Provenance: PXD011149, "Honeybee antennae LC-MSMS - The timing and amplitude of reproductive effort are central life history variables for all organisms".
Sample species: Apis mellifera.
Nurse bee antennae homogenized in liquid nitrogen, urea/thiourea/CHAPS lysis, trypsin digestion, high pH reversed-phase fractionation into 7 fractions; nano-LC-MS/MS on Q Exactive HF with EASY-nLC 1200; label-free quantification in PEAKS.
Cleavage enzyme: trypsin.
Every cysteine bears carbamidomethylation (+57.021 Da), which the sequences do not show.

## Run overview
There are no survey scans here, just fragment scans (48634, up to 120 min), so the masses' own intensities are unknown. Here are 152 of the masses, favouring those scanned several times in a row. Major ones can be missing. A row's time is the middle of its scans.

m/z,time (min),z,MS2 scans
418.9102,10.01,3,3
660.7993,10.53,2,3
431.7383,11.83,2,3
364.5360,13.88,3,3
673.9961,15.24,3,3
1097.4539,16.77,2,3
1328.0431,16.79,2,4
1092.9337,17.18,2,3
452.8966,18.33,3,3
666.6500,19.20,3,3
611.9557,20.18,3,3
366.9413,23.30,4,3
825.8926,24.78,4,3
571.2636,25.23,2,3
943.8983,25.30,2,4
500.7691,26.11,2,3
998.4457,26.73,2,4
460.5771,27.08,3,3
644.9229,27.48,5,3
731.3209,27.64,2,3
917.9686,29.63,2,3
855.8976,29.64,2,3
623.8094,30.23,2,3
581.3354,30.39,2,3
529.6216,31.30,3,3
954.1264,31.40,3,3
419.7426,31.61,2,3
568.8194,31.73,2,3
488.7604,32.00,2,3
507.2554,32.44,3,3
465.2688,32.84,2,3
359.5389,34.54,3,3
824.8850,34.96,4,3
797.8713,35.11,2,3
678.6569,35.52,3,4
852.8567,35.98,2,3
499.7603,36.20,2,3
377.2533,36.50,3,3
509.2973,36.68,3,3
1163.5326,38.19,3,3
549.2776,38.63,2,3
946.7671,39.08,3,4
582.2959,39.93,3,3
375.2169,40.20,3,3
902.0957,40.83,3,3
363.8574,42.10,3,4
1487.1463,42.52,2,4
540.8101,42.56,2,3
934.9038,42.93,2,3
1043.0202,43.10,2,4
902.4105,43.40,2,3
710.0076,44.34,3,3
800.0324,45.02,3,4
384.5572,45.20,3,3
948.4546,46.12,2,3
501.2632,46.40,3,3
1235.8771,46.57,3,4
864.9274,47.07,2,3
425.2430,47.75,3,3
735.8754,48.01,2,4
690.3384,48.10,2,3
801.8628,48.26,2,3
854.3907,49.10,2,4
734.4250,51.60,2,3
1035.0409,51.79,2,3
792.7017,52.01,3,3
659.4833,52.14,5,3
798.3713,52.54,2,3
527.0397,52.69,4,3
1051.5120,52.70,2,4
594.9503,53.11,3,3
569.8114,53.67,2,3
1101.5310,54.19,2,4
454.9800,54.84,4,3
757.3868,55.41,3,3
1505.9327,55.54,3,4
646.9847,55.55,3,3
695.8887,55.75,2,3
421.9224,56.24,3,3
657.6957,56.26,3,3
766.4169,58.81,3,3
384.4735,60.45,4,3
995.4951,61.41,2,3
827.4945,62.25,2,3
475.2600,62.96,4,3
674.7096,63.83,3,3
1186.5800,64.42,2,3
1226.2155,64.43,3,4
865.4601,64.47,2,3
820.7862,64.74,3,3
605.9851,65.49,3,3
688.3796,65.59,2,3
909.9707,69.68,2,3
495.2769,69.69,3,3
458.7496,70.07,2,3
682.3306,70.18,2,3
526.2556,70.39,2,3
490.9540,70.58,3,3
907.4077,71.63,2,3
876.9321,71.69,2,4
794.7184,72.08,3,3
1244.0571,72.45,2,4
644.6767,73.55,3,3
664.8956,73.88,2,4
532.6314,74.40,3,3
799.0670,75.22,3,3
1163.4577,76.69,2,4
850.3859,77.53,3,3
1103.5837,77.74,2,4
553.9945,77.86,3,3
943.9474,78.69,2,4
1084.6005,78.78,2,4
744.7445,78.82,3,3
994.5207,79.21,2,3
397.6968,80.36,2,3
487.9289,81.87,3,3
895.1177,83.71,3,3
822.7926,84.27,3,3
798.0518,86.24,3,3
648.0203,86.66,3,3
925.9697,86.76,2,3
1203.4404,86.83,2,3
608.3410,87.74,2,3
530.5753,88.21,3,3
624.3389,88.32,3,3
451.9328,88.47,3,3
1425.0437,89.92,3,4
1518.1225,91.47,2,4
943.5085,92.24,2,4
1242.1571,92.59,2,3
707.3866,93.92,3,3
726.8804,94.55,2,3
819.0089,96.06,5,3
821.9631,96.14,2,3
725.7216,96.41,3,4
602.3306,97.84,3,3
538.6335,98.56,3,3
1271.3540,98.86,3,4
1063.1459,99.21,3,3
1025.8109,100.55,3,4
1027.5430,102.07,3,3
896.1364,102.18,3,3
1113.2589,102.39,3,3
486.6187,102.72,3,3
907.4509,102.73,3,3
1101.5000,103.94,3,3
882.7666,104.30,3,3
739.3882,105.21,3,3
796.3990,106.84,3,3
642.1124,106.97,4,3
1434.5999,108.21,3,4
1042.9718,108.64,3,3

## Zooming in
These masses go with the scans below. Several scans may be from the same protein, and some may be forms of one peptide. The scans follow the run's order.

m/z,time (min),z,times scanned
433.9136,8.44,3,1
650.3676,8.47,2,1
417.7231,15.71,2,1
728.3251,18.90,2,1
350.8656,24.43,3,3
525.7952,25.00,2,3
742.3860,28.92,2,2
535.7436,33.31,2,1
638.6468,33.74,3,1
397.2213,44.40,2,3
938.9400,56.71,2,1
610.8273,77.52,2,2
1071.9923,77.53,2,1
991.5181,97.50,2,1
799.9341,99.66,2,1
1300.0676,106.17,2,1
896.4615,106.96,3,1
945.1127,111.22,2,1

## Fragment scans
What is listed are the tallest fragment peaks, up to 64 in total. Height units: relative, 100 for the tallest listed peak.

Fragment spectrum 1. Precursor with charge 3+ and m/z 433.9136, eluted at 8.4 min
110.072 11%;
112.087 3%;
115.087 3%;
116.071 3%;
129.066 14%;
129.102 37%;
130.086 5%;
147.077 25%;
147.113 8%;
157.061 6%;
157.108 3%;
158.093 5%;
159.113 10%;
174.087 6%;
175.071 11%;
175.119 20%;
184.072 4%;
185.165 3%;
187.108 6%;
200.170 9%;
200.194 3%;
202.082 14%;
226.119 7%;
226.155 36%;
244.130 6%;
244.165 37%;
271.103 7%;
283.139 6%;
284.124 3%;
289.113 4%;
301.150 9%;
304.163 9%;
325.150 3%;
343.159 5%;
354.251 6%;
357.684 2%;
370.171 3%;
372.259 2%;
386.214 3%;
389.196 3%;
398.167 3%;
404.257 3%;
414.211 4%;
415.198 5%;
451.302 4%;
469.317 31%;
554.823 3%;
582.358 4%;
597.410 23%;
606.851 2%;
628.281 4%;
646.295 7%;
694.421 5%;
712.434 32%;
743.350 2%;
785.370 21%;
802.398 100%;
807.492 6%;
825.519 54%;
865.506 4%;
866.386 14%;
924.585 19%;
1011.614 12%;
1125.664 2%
Candidates, best first: {"SSNSVIDKPKPK": 0.99}
Assigned peaks: 129.102 [y1-H2O], 130.086 [y1-NH3], 147.077 [a2], 147.113 [y1], 157.061 [b2-H2O], 159.113 [internal-SV-CO], 174.087 [internal-SN-CO], 175.071 [b2], 184.072 [internal-SN-H2O], 187.108 [internal-SV], 202.082 [internal-SN], 226.155 [y2-H2O], 244.130 [internal-DK], 244.165 [y2], 271.103 [b3-H2O], 283.139 [internal-NSV-H2O], 289.113 [b3], 301.150 [internal-NSV], 354.251 [y3-H2O], 372.259 [y3], 404.257 [y7-H2O++], 451.302 [y4-H2O], 469.317 [y4], 554.823 [y10-NH3++], 597.410 [y5], 606.851 [y11++], 694.421 [y6-H2O], 712.434 [y6], 825.519 [y7], 924.585 [y8], 1011.614 [y9], 1125.664 [y10]

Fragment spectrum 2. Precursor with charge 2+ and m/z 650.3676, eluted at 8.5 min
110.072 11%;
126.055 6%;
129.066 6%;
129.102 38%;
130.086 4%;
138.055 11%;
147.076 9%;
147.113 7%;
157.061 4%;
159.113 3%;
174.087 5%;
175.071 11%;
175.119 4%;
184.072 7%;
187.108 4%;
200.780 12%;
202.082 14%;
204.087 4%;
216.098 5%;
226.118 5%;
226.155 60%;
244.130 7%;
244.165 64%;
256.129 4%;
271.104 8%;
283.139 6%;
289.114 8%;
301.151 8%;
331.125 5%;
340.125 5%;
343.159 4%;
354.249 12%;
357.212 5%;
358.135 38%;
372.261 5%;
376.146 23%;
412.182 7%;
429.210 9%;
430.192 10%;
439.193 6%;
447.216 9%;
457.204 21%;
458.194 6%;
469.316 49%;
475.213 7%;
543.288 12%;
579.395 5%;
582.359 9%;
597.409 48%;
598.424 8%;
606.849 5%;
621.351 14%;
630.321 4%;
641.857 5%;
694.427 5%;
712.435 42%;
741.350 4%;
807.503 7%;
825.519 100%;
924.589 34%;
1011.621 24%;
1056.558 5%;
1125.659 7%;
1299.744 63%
The same neutral mass as scan 1, in a different charge state and at about the same time. Recurring here: scan 1's y4, y5, y6, y7, y8, y9, y10 and y11++.
Candidates, best first: {"SSNSVIDKPKPK": 0.99}
Assigned peaks: 129.102 [y1-H2O], 130.086 [y1-NH3], 147.076 [a2], 147.113 [y1], 157.061 [b2-H2O], 159.113 [internal-SV-CO], 174.087 [internal-SN-CO], 175.071 [b2], 184.072 [internal-SN-H2O], 187.108 [internal-SV], 202.082 [internal-SN], 226.155 [y2-H2O], 244.130 [internal-DK], 244.165 [y2], 271.104 [b3-H2O], 283.139 [internal-NSV-H2O], 289.114 [b3], 301.151 [internal-NSV], 354.249 [y3-H2O], 357.212 [internal-IDK], 358.135 [b4-H2O], 372.261 [y3], 376.146 [b4], 457.204 [b5-H2O], 469.316 [y4], 475.213 [b5], 597.409 [y5], 606.849 [y11++], 641.857 [precursor-NH3++], 694.427 [y6-H2O], 712.435 [y6], 807.503 [y7-H2O], 825.519 [y7], 924.589 [y8], 1011.621 [y9], 1125.659 [y10]

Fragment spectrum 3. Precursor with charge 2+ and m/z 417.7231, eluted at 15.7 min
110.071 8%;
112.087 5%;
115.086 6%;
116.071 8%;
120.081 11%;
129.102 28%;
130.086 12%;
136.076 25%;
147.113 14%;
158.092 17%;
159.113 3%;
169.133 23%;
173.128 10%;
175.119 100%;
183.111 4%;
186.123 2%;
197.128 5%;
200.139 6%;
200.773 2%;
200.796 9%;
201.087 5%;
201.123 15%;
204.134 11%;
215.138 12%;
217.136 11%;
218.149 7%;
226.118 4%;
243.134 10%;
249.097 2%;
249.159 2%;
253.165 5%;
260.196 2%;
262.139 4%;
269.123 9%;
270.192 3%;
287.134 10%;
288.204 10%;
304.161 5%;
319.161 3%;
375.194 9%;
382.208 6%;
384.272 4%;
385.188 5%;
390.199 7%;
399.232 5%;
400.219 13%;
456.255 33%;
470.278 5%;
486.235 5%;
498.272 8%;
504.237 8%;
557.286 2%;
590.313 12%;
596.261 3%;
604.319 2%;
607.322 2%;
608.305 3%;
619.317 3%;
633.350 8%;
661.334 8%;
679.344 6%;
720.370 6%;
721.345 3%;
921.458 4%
Candidates, best first: {"LMSIADGK": 0.90}
Assigned peaks: 129.102 [y1-H2O], 130.086 [y1-NH3], 147.113 [y1], 186.123 [y2-H2O], 204.134 [y2], 217.136 [a2], 319.161 [y3], 390.199 [y4], 498.272 [b5-H2O], 590.313 [y6]

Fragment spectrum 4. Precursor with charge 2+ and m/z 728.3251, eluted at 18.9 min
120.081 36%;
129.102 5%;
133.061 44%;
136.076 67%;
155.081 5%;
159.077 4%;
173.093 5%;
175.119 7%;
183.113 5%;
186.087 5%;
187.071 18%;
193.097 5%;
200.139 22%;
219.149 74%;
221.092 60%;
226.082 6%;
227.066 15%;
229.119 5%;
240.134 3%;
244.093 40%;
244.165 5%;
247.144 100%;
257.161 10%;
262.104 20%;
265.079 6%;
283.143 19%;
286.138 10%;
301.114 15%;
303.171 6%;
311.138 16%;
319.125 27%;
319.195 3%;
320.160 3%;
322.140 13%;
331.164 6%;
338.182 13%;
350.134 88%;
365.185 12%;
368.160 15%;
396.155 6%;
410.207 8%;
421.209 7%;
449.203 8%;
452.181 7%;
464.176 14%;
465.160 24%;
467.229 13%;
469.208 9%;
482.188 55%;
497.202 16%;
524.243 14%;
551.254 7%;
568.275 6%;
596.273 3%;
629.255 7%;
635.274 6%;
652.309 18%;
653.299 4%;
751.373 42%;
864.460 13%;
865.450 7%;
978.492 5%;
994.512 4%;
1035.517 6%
Candidates, best first: no peptide assigned

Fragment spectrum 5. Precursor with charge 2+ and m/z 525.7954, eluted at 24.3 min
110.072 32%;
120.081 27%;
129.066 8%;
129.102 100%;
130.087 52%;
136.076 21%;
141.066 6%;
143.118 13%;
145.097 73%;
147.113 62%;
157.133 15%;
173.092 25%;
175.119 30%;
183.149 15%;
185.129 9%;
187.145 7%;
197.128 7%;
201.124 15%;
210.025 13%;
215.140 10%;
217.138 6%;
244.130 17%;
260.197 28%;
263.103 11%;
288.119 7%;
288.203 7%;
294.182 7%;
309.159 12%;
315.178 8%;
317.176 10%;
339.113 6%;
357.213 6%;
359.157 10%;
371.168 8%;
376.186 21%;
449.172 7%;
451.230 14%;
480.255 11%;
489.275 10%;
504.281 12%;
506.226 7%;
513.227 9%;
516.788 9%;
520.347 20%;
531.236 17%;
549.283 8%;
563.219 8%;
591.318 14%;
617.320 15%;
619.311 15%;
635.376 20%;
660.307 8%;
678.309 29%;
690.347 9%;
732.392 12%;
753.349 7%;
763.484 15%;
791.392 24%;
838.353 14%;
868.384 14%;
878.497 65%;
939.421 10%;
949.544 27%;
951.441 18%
Candidates, best first: {"TADKDFLLK": 0.99}
Assigned peaks: 120.081 [imm F], 129.102 [y1-H2O], 130.087 [y1-NH3], 145.097 [a2], 147.113 [y1], 173.092 [b2], 244.130 [internal-DK], 260.197 [y2], 263.103 [internal-DF], 288.119 [b3], 359.157 [internal-DKD], 376.186 [internal-DFL], 504.281 [internal-KDFL], 506.226 [internal-DKDF], 513.227 [b5-H2O], 516.788 [precursor-H2O++], 520.347 [y4], 531.236 [b5], 635.376 [y5], 678.309 [b6], 791.392 [b7], 878.497 [y7]

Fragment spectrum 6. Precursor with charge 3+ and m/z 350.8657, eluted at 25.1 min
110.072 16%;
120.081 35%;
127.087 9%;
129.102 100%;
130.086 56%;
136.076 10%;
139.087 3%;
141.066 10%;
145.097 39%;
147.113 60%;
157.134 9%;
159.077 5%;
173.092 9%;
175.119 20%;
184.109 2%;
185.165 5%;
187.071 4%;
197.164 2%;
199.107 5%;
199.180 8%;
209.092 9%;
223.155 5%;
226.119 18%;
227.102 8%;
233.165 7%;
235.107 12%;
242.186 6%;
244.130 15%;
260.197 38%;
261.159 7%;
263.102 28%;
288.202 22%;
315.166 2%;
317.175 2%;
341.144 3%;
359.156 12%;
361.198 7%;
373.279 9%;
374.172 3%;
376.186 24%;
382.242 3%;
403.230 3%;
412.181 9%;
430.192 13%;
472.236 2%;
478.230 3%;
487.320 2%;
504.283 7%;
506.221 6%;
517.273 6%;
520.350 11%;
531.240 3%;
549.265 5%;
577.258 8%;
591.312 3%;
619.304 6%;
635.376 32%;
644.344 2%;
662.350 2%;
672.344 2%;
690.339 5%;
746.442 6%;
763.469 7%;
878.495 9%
The same neutral mass as scan 5, at another charge. Shared peaks include scan 5's b2, b5, y1, y2, y4, y5 and y7.
Candidates, best first: {"TADKDFLLK": 0.99}
Assigned peaks: 120.081 [imm F], 129.102 [y1-H2O], 130.086 [y1-NH3], 145.097 [a2], 147.113 [y1], 173.092 [b2], 242.186 [y2-H2O], 260.197 [y2], 315.166 [internal-ADK], 359.156 [internal-DKD], 373.279 [y3], 376.186 [internal-DFL], 382.242 [y6++], 430.192 [internal-ADKD], 504.283 [internal-KDFL], 506.221 [internal-DKDF], 520.350 [y4], 531.240 [b5], 635.376 [y5], 746.442 [y6-NH3], 763.469 [y6], 878.495 [y7]

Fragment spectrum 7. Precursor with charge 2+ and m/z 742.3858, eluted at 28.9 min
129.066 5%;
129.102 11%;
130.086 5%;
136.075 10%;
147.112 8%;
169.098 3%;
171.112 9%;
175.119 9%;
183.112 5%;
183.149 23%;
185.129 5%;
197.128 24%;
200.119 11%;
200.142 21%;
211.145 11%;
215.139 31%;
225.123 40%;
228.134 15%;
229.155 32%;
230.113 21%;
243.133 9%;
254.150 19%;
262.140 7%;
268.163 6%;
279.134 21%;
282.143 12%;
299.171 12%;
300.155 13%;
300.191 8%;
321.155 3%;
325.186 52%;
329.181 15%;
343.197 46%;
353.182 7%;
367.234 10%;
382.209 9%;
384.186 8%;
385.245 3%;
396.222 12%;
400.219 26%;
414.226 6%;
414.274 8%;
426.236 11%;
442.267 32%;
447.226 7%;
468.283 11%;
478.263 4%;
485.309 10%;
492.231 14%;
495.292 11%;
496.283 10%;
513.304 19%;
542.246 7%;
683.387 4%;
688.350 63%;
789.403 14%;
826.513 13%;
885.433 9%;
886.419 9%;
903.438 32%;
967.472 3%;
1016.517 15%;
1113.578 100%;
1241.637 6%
Candidates, best first: {"ELGAPLNTPVTEDK": 0.99}
Assigned peaks: 129.102 [y1-H2O], 130.086 [y1-NH3], 147.112 [y1], 215.139 [a2], 225.123 [b2-H2O], 243.133 [b2], 262.140 [y2], 282.143 [b3-H2O], 300.155 [b3], 325.186 [internal-PLN], 329.181 [internal-LNT], 353.182 [b4-H2O], 396.222 [internal-APLN], 426.236 [internal-PLNT], 492.231 [y4], 542.246 [internal-PVTED], 688.350 [y6], 789.403 [y7], 885.433 [y8-H2O], 886.419 [y8-NH3], 903.438 [y8], 1016.517 [y9], 1113.578 [y10], 1241.637 [y12]

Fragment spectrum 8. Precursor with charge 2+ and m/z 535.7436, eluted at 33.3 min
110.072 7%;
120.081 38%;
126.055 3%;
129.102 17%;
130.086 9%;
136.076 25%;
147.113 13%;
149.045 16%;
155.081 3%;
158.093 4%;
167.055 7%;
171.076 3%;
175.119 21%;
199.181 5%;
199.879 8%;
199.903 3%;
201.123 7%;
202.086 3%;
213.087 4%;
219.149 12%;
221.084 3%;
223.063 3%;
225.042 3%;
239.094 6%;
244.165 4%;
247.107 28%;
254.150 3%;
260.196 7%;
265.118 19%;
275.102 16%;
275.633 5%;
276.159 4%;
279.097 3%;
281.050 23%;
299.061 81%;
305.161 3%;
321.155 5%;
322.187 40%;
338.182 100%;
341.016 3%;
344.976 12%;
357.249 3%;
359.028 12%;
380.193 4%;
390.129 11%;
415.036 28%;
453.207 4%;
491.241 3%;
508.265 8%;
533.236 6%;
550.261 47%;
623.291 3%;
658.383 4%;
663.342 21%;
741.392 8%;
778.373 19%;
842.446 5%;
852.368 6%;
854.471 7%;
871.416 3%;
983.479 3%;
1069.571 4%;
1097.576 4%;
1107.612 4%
Candidates, best first: {"EYDLPDYR": 0.99}
Assigned peaks: 136.076 [imm Y], 158.093 [y1-NH3], 175.119 [y1], 265.118 [a2], 275.102 [b2-H2O], 275.633 [y4++], 321.155 [y2-NH3], 338.182 [y2], 390.129 [b3-H2O], 453.207 [y3], 533.236 [y4-NH3], 550.261 [y4], 663.342 [y5], 778.373 [y6]

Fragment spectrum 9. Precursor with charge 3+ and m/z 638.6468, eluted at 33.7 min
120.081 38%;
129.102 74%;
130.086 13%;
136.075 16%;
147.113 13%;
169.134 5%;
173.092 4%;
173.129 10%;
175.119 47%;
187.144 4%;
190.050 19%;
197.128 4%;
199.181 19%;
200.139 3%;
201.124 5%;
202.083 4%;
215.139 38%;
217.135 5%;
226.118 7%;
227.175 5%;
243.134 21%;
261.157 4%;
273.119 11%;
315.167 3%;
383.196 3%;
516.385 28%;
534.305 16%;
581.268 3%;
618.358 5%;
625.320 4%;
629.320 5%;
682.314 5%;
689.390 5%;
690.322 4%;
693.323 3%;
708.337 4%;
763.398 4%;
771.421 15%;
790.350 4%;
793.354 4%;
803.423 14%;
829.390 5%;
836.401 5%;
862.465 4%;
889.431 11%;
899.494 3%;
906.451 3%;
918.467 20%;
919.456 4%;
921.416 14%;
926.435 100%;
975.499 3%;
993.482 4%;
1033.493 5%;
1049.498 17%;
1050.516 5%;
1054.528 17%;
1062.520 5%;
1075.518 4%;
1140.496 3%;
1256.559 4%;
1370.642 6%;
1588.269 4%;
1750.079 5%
Candidates, best first: {"IETSLNSDKPFTYNER": 0.99}
Assigned peaks: 120.081 [imm F], 136.075 [imm Y], 173.129 [internal-SL-CO], 175.119 [y1], 201.124 [internal-SL], 202.083 [internal-NS], 215.139 [a2], 243.134 [b2], 315.167 [internal-SLN], 581.268 [y4], 682.314 [y5], 829.390 [y6], 836.401 [y14++], 926.435 [y7], 1054.528 [y8], 1370.642 [y11]

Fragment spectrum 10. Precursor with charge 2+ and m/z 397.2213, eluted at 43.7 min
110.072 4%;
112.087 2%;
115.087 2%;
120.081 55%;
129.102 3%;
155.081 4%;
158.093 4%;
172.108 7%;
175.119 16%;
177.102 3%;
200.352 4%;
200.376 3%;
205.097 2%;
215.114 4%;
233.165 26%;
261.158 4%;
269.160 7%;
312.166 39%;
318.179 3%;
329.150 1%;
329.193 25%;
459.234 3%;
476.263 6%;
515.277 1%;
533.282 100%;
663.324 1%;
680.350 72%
Candidates, best first: {"IFGFPGR": 0.99}
Assigned peaks: 112.087 [imm R-NH3], 120.081 [imm F], 155.081 [internal-PG], 158.093 [y1-NH3], 175.119 [y1], 177.102 [internal-FG-CO], 205.097 [internal-FG], 215.114 [y2-NH3], 233.165 [a2], 261.158 [b2], 312.166 [y3-NH3], 318.179 [b3], 329.193 [y3], 459.234 [y4-NH3], 476.263 [y4], 533.282 [y5], 663.324 [y6-NH3], 680.350 [y6]

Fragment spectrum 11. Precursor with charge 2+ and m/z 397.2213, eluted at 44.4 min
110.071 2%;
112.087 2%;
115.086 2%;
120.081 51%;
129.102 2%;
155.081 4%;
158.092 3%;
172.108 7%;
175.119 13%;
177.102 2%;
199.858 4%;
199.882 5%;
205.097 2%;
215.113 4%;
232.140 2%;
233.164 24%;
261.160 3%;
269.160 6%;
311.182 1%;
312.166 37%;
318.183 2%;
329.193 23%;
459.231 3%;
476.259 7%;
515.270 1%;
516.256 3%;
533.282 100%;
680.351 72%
Same precursor as scan 10. Shared peaks include that scan's b2, b3, y1, y3, y4, y5 and y6.
Candidates, best first: {"IFGFPGR": 0.99}
Assigned peaks: 112.087 [imm R-NH3], 120.081 [imm F], 155.081 [internal-PG], 158.092 [y1-NH3], 175.119 [y1], 177.102 [internal-FG-CO], 205.097 [internal-FG], 215.113 [y2-NH3], 232.140 [y2], 233.164 [a2], 261.160 [b2], 311.182 [y3-H2O], 312.166 [y3-NH3], 318.183 [b3], 329.193 [y3], 459.231 [y4-NH3], 476.259 [y4], 516.256 [y5-NH3], 533.282 [y5], 680.351 [y6]

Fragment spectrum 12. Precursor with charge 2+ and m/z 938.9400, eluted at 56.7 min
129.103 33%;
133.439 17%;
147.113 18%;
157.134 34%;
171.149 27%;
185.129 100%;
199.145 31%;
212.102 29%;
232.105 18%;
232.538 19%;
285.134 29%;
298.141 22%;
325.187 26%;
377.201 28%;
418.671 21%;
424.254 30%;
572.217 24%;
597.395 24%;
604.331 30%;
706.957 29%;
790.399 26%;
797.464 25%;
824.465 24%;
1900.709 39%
Candidates, best first: {"ALVTDDEDIDWVQTEK": 0.80}
Assigned peaks: 129.103 [y1-H2O], 147.113 [y1], 157.134 [a2], 185.129 [b2], 377.201 [y3], 604.331 [y5]

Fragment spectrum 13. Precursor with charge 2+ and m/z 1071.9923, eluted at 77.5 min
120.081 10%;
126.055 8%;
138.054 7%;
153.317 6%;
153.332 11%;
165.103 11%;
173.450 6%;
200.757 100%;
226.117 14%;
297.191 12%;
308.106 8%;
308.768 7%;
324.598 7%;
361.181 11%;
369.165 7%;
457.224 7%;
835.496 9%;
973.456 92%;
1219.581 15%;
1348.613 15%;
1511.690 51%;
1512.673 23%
Candidates, best first: {"FCPAGVYEFVPLESGEGER": 0.90}
Assigned peaks: 120.081 [imm F], 226.117 [internal-PAG], 308.106 [b2], 361.181 [y3], 973.456 [y9], 1219.581 [y11], 1348.613 [y12], 1511.690 [y13]

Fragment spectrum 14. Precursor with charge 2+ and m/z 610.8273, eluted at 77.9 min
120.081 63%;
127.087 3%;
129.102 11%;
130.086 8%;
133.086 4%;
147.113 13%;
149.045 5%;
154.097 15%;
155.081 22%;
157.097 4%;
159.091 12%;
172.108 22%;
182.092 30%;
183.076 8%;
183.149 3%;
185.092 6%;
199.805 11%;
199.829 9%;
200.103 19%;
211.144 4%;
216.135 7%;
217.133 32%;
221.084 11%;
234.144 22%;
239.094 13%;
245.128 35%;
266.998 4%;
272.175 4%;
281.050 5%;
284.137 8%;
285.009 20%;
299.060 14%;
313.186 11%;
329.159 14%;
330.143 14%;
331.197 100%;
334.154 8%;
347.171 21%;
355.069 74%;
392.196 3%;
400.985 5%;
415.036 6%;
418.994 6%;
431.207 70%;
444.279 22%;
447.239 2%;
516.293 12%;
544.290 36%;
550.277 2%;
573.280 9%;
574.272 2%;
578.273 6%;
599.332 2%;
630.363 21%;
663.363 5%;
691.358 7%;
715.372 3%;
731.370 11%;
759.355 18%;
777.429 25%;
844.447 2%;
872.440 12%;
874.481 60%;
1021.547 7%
Candidates, best first: {"QAFPFWLPSK": 0.99}
Assigned peaks: 120.081 [imm F], 129.102 [y1-H2O], 130.086 [y1-NH3], 147.113 [y1], 157.097 [internal-PS-CO], 159.091 [imm W], 172.108 [a2], 182.092 [b2-H2O], 183.076 [b2-NH3], 183.149 [internal-LP-CO], 185.092 [internal-PS], 200.103 [b2], 211.144 [internal-LP], 216.135 [y2-H2O], 217.133 [internal-FP-CO], 234.144 [y2], 245.128 [internal-FP], 313.186 [y3-H2O], 329.159 [b3-H2O], 330.143 [b3-NH3], 331.197 [y3], 334.154 [internal-FW], 347.171 [b3], 392.196 [internal-FPF], 431.207 [internal-PFW], 444.279 [y4], 447.239 [internal-FWL], 544.290 [internal-PFWL], 573.280 [b5-H2O], 578.273 [internal-FPFW], 630.363 [y5], 759.355 [b6-H2O], 777.429 [y6], 872.440 [b7-H2O], 874.481 [y7], 1021.547 [y8]

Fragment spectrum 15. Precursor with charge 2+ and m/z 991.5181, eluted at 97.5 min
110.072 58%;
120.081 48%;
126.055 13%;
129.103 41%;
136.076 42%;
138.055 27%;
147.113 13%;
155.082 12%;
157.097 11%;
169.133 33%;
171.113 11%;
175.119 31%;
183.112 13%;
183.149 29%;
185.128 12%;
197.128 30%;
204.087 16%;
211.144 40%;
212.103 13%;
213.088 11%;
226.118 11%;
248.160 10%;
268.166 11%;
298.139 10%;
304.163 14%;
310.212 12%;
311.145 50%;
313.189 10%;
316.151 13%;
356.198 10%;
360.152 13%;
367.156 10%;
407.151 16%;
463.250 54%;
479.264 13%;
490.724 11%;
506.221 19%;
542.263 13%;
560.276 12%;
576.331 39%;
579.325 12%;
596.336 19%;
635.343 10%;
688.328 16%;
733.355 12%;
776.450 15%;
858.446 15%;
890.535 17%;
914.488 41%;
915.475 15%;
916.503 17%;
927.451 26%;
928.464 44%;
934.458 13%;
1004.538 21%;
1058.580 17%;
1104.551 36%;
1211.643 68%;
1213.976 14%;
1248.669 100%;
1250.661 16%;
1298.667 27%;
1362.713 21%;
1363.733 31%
Candidates, best first: no reliable match

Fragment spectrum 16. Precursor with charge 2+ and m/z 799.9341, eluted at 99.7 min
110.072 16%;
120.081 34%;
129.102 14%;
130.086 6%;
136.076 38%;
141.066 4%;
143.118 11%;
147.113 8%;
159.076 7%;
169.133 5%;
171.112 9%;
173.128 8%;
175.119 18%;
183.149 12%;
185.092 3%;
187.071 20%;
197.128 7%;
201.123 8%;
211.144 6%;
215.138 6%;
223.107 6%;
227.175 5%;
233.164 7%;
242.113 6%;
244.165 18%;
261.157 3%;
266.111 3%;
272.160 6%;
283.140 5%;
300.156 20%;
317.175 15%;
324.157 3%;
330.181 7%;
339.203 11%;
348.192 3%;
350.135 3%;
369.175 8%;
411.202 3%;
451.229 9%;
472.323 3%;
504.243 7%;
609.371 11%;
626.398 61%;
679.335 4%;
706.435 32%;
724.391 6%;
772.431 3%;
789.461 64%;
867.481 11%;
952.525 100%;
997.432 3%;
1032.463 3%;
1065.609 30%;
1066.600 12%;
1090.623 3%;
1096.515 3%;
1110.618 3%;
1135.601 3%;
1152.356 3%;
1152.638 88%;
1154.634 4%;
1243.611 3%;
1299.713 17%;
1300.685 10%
Candidates, best first: {"GELFSLYYPQLLR": 0.99}
Assigned peaks: 120.081 [imm F], 136.076 [imm Y], 159.076 [a2], 173.128 [internal-SL-CO], 175.119 [y1], 187.071 [b2], 201.123 [internal-SL], 227.175 [internal-LL], 272.160 [a3], 300.156 [b3], 330.181 [internal-LFS-H2O], 339.203 [internal-PQL], 348.192 [internal-LFS], 609.371 [y5-NH3], 626.398 [y5], 772.431 [y6-NH3], 789.461 [y6], 952.525 [y7], 1065.609 [y8], 1152.638 [y9], 1299.713 [y10]

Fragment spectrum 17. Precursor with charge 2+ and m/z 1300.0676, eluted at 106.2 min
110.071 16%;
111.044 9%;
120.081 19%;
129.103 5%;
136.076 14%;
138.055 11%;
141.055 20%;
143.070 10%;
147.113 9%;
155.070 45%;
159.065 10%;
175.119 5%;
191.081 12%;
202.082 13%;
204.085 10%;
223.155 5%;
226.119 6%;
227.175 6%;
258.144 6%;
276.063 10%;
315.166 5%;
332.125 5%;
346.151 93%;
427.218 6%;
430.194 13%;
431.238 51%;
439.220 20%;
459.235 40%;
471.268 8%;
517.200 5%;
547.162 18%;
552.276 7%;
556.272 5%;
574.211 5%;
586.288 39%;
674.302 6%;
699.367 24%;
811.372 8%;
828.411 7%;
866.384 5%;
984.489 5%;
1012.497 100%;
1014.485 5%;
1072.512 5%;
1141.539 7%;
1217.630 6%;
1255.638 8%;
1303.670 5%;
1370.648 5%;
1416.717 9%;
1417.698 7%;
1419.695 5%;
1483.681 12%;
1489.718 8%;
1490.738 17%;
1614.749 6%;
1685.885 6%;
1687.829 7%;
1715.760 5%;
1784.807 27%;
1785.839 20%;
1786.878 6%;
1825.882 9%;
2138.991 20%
Candidates, best first: {"NSLDCFFTMNDLEPSEIFYEK": 0.99}
Assigned peaks: 120.081 [imm F], 129.103 [y1-H2O], 136.076 [imm Y], 147.113 [y1], 202.082 [b2], 258.144 [y2-H2O], 315.166 [b3], 427.218 [internal-LEPS], 430.194 [b4], 439.220 [y3], 586.288 [y4], 699.367 [y5], 811.372 [y6-NH3], 828.411 [y6], 1012.497 [y8], 1141.539 [y9], 1483.681 [y12], 1614.749 [y13], 1715.760 [y14]

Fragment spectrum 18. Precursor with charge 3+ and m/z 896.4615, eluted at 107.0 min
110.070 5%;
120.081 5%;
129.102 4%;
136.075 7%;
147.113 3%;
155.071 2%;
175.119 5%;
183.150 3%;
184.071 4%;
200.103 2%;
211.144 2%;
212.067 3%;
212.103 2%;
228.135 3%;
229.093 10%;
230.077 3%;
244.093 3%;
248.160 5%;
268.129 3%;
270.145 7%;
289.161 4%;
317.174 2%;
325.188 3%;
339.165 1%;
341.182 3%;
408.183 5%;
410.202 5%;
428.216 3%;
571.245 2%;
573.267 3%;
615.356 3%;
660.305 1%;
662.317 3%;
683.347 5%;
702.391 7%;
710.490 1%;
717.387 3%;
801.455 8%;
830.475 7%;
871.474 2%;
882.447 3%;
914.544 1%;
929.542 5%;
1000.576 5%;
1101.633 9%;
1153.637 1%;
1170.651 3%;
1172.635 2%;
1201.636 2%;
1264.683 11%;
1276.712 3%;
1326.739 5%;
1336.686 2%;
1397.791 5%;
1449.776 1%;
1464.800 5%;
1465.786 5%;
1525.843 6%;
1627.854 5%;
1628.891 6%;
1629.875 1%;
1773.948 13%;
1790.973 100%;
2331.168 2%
Candidates, best first: {"NNINEAQYIYSLYTAVITRPDTK": 0.99}
Assigned peaks: 129.102 [y1-H2O], 136.075 [imm Y], 147.113 [y1], 212.067 [b2-NH3], 229.093 [b2], 248.160 [y2], 428.216 [internal-INEA], 717.387 [y6], 830.475 [y7], 929.542 [y8], 1000.576 [y9], 1101.633 [y10], 1264.683 [y11], 1464.800 [y13], 1627.854 [y14]

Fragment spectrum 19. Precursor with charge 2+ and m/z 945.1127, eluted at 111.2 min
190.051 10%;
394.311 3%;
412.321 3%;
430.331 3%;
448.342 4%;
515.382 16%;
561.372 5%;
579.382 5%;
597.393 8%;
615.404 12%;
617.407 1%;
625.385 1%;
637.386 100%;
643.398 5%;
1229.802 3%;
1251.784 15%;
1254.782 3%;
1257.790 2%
Candidates, best first: none found

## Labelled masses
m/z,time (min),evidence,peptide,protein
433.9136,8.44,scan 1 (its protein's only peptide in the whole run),SSNSVIDKPKPK,RNA-binding protein with serine-rich domain 1 (A0A7M7GTW2) (rests on one peptide)
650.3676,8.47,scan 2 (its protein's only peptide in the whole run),SSNSVIDKPKPK,RNA-binding protein with serine-rich domain 1 (A0A7M7GTW2) (rests on one peptide)
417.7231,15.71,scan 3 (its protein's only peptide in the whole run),LMSIADGK,Serine/arginine repetitive matrix protein 1 (A0A7M7MQA5) (rests on one peptide)
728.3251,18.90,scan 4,not assigned,-
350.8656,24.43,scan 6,TADKDFLLK,Hex70a
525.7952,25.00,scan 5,TADKDFLLK,Hex70a
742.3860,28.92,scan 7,ELGAPLNTPVTEDK,Electron transfer flavoprotein-ubiquinone oxidoreductase (A0A7M7R8Q0)
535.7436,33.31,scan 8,EYDLPDYR,Hex70a
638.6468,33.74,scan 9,IETSLNSDKPFTYNER,Hex70a
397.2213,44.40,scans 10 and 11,IFGFPGR,Hex70a
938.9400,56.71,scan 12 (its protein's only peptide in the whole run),ALVTDDEDIDWVQTEK (uncertain),"protein kinase C (A0A7M7R9H6), if the peptide is right (rests on one peptide)"
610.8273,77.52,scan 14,QAFPFWLPSK,Hex70a
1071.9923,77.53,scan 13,FCPAGVYEFVPLESGEGER,Electron transfer flavoprotein-ubiquinone oxidoreductase (A0A7M7R8Q0)
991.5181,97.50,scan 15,not assigned,-
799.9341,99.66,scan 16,GELFSLYYPQLLR,Hex70a
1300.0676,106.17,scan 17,NSLDCFFTMNDLEPSEIFYEK,Hex70a
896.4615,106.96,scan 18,NNINEAQYIYSLYTAVITRPDTK,Hex70a
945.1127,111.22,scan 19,not assigned,-

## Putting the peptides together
- Scans 5, 6, 8, 9, 10, 11, 14, 16, 17 and 18: 8 peptides of Hexamerin 70a (Hex70a, A0A8U0WQF3). These scans cover residues 28-36, 94-106, 133-155, 238-255 and 560-603 of its 684 residues.
- Scans 7 and 13: 2 peptides of Electron transfer flavoprotein-ubiquinone oxidoreductase (552343, A0A7M7R8Q0). These scans cover residues 122-135 and 549-567 of its 606 residues.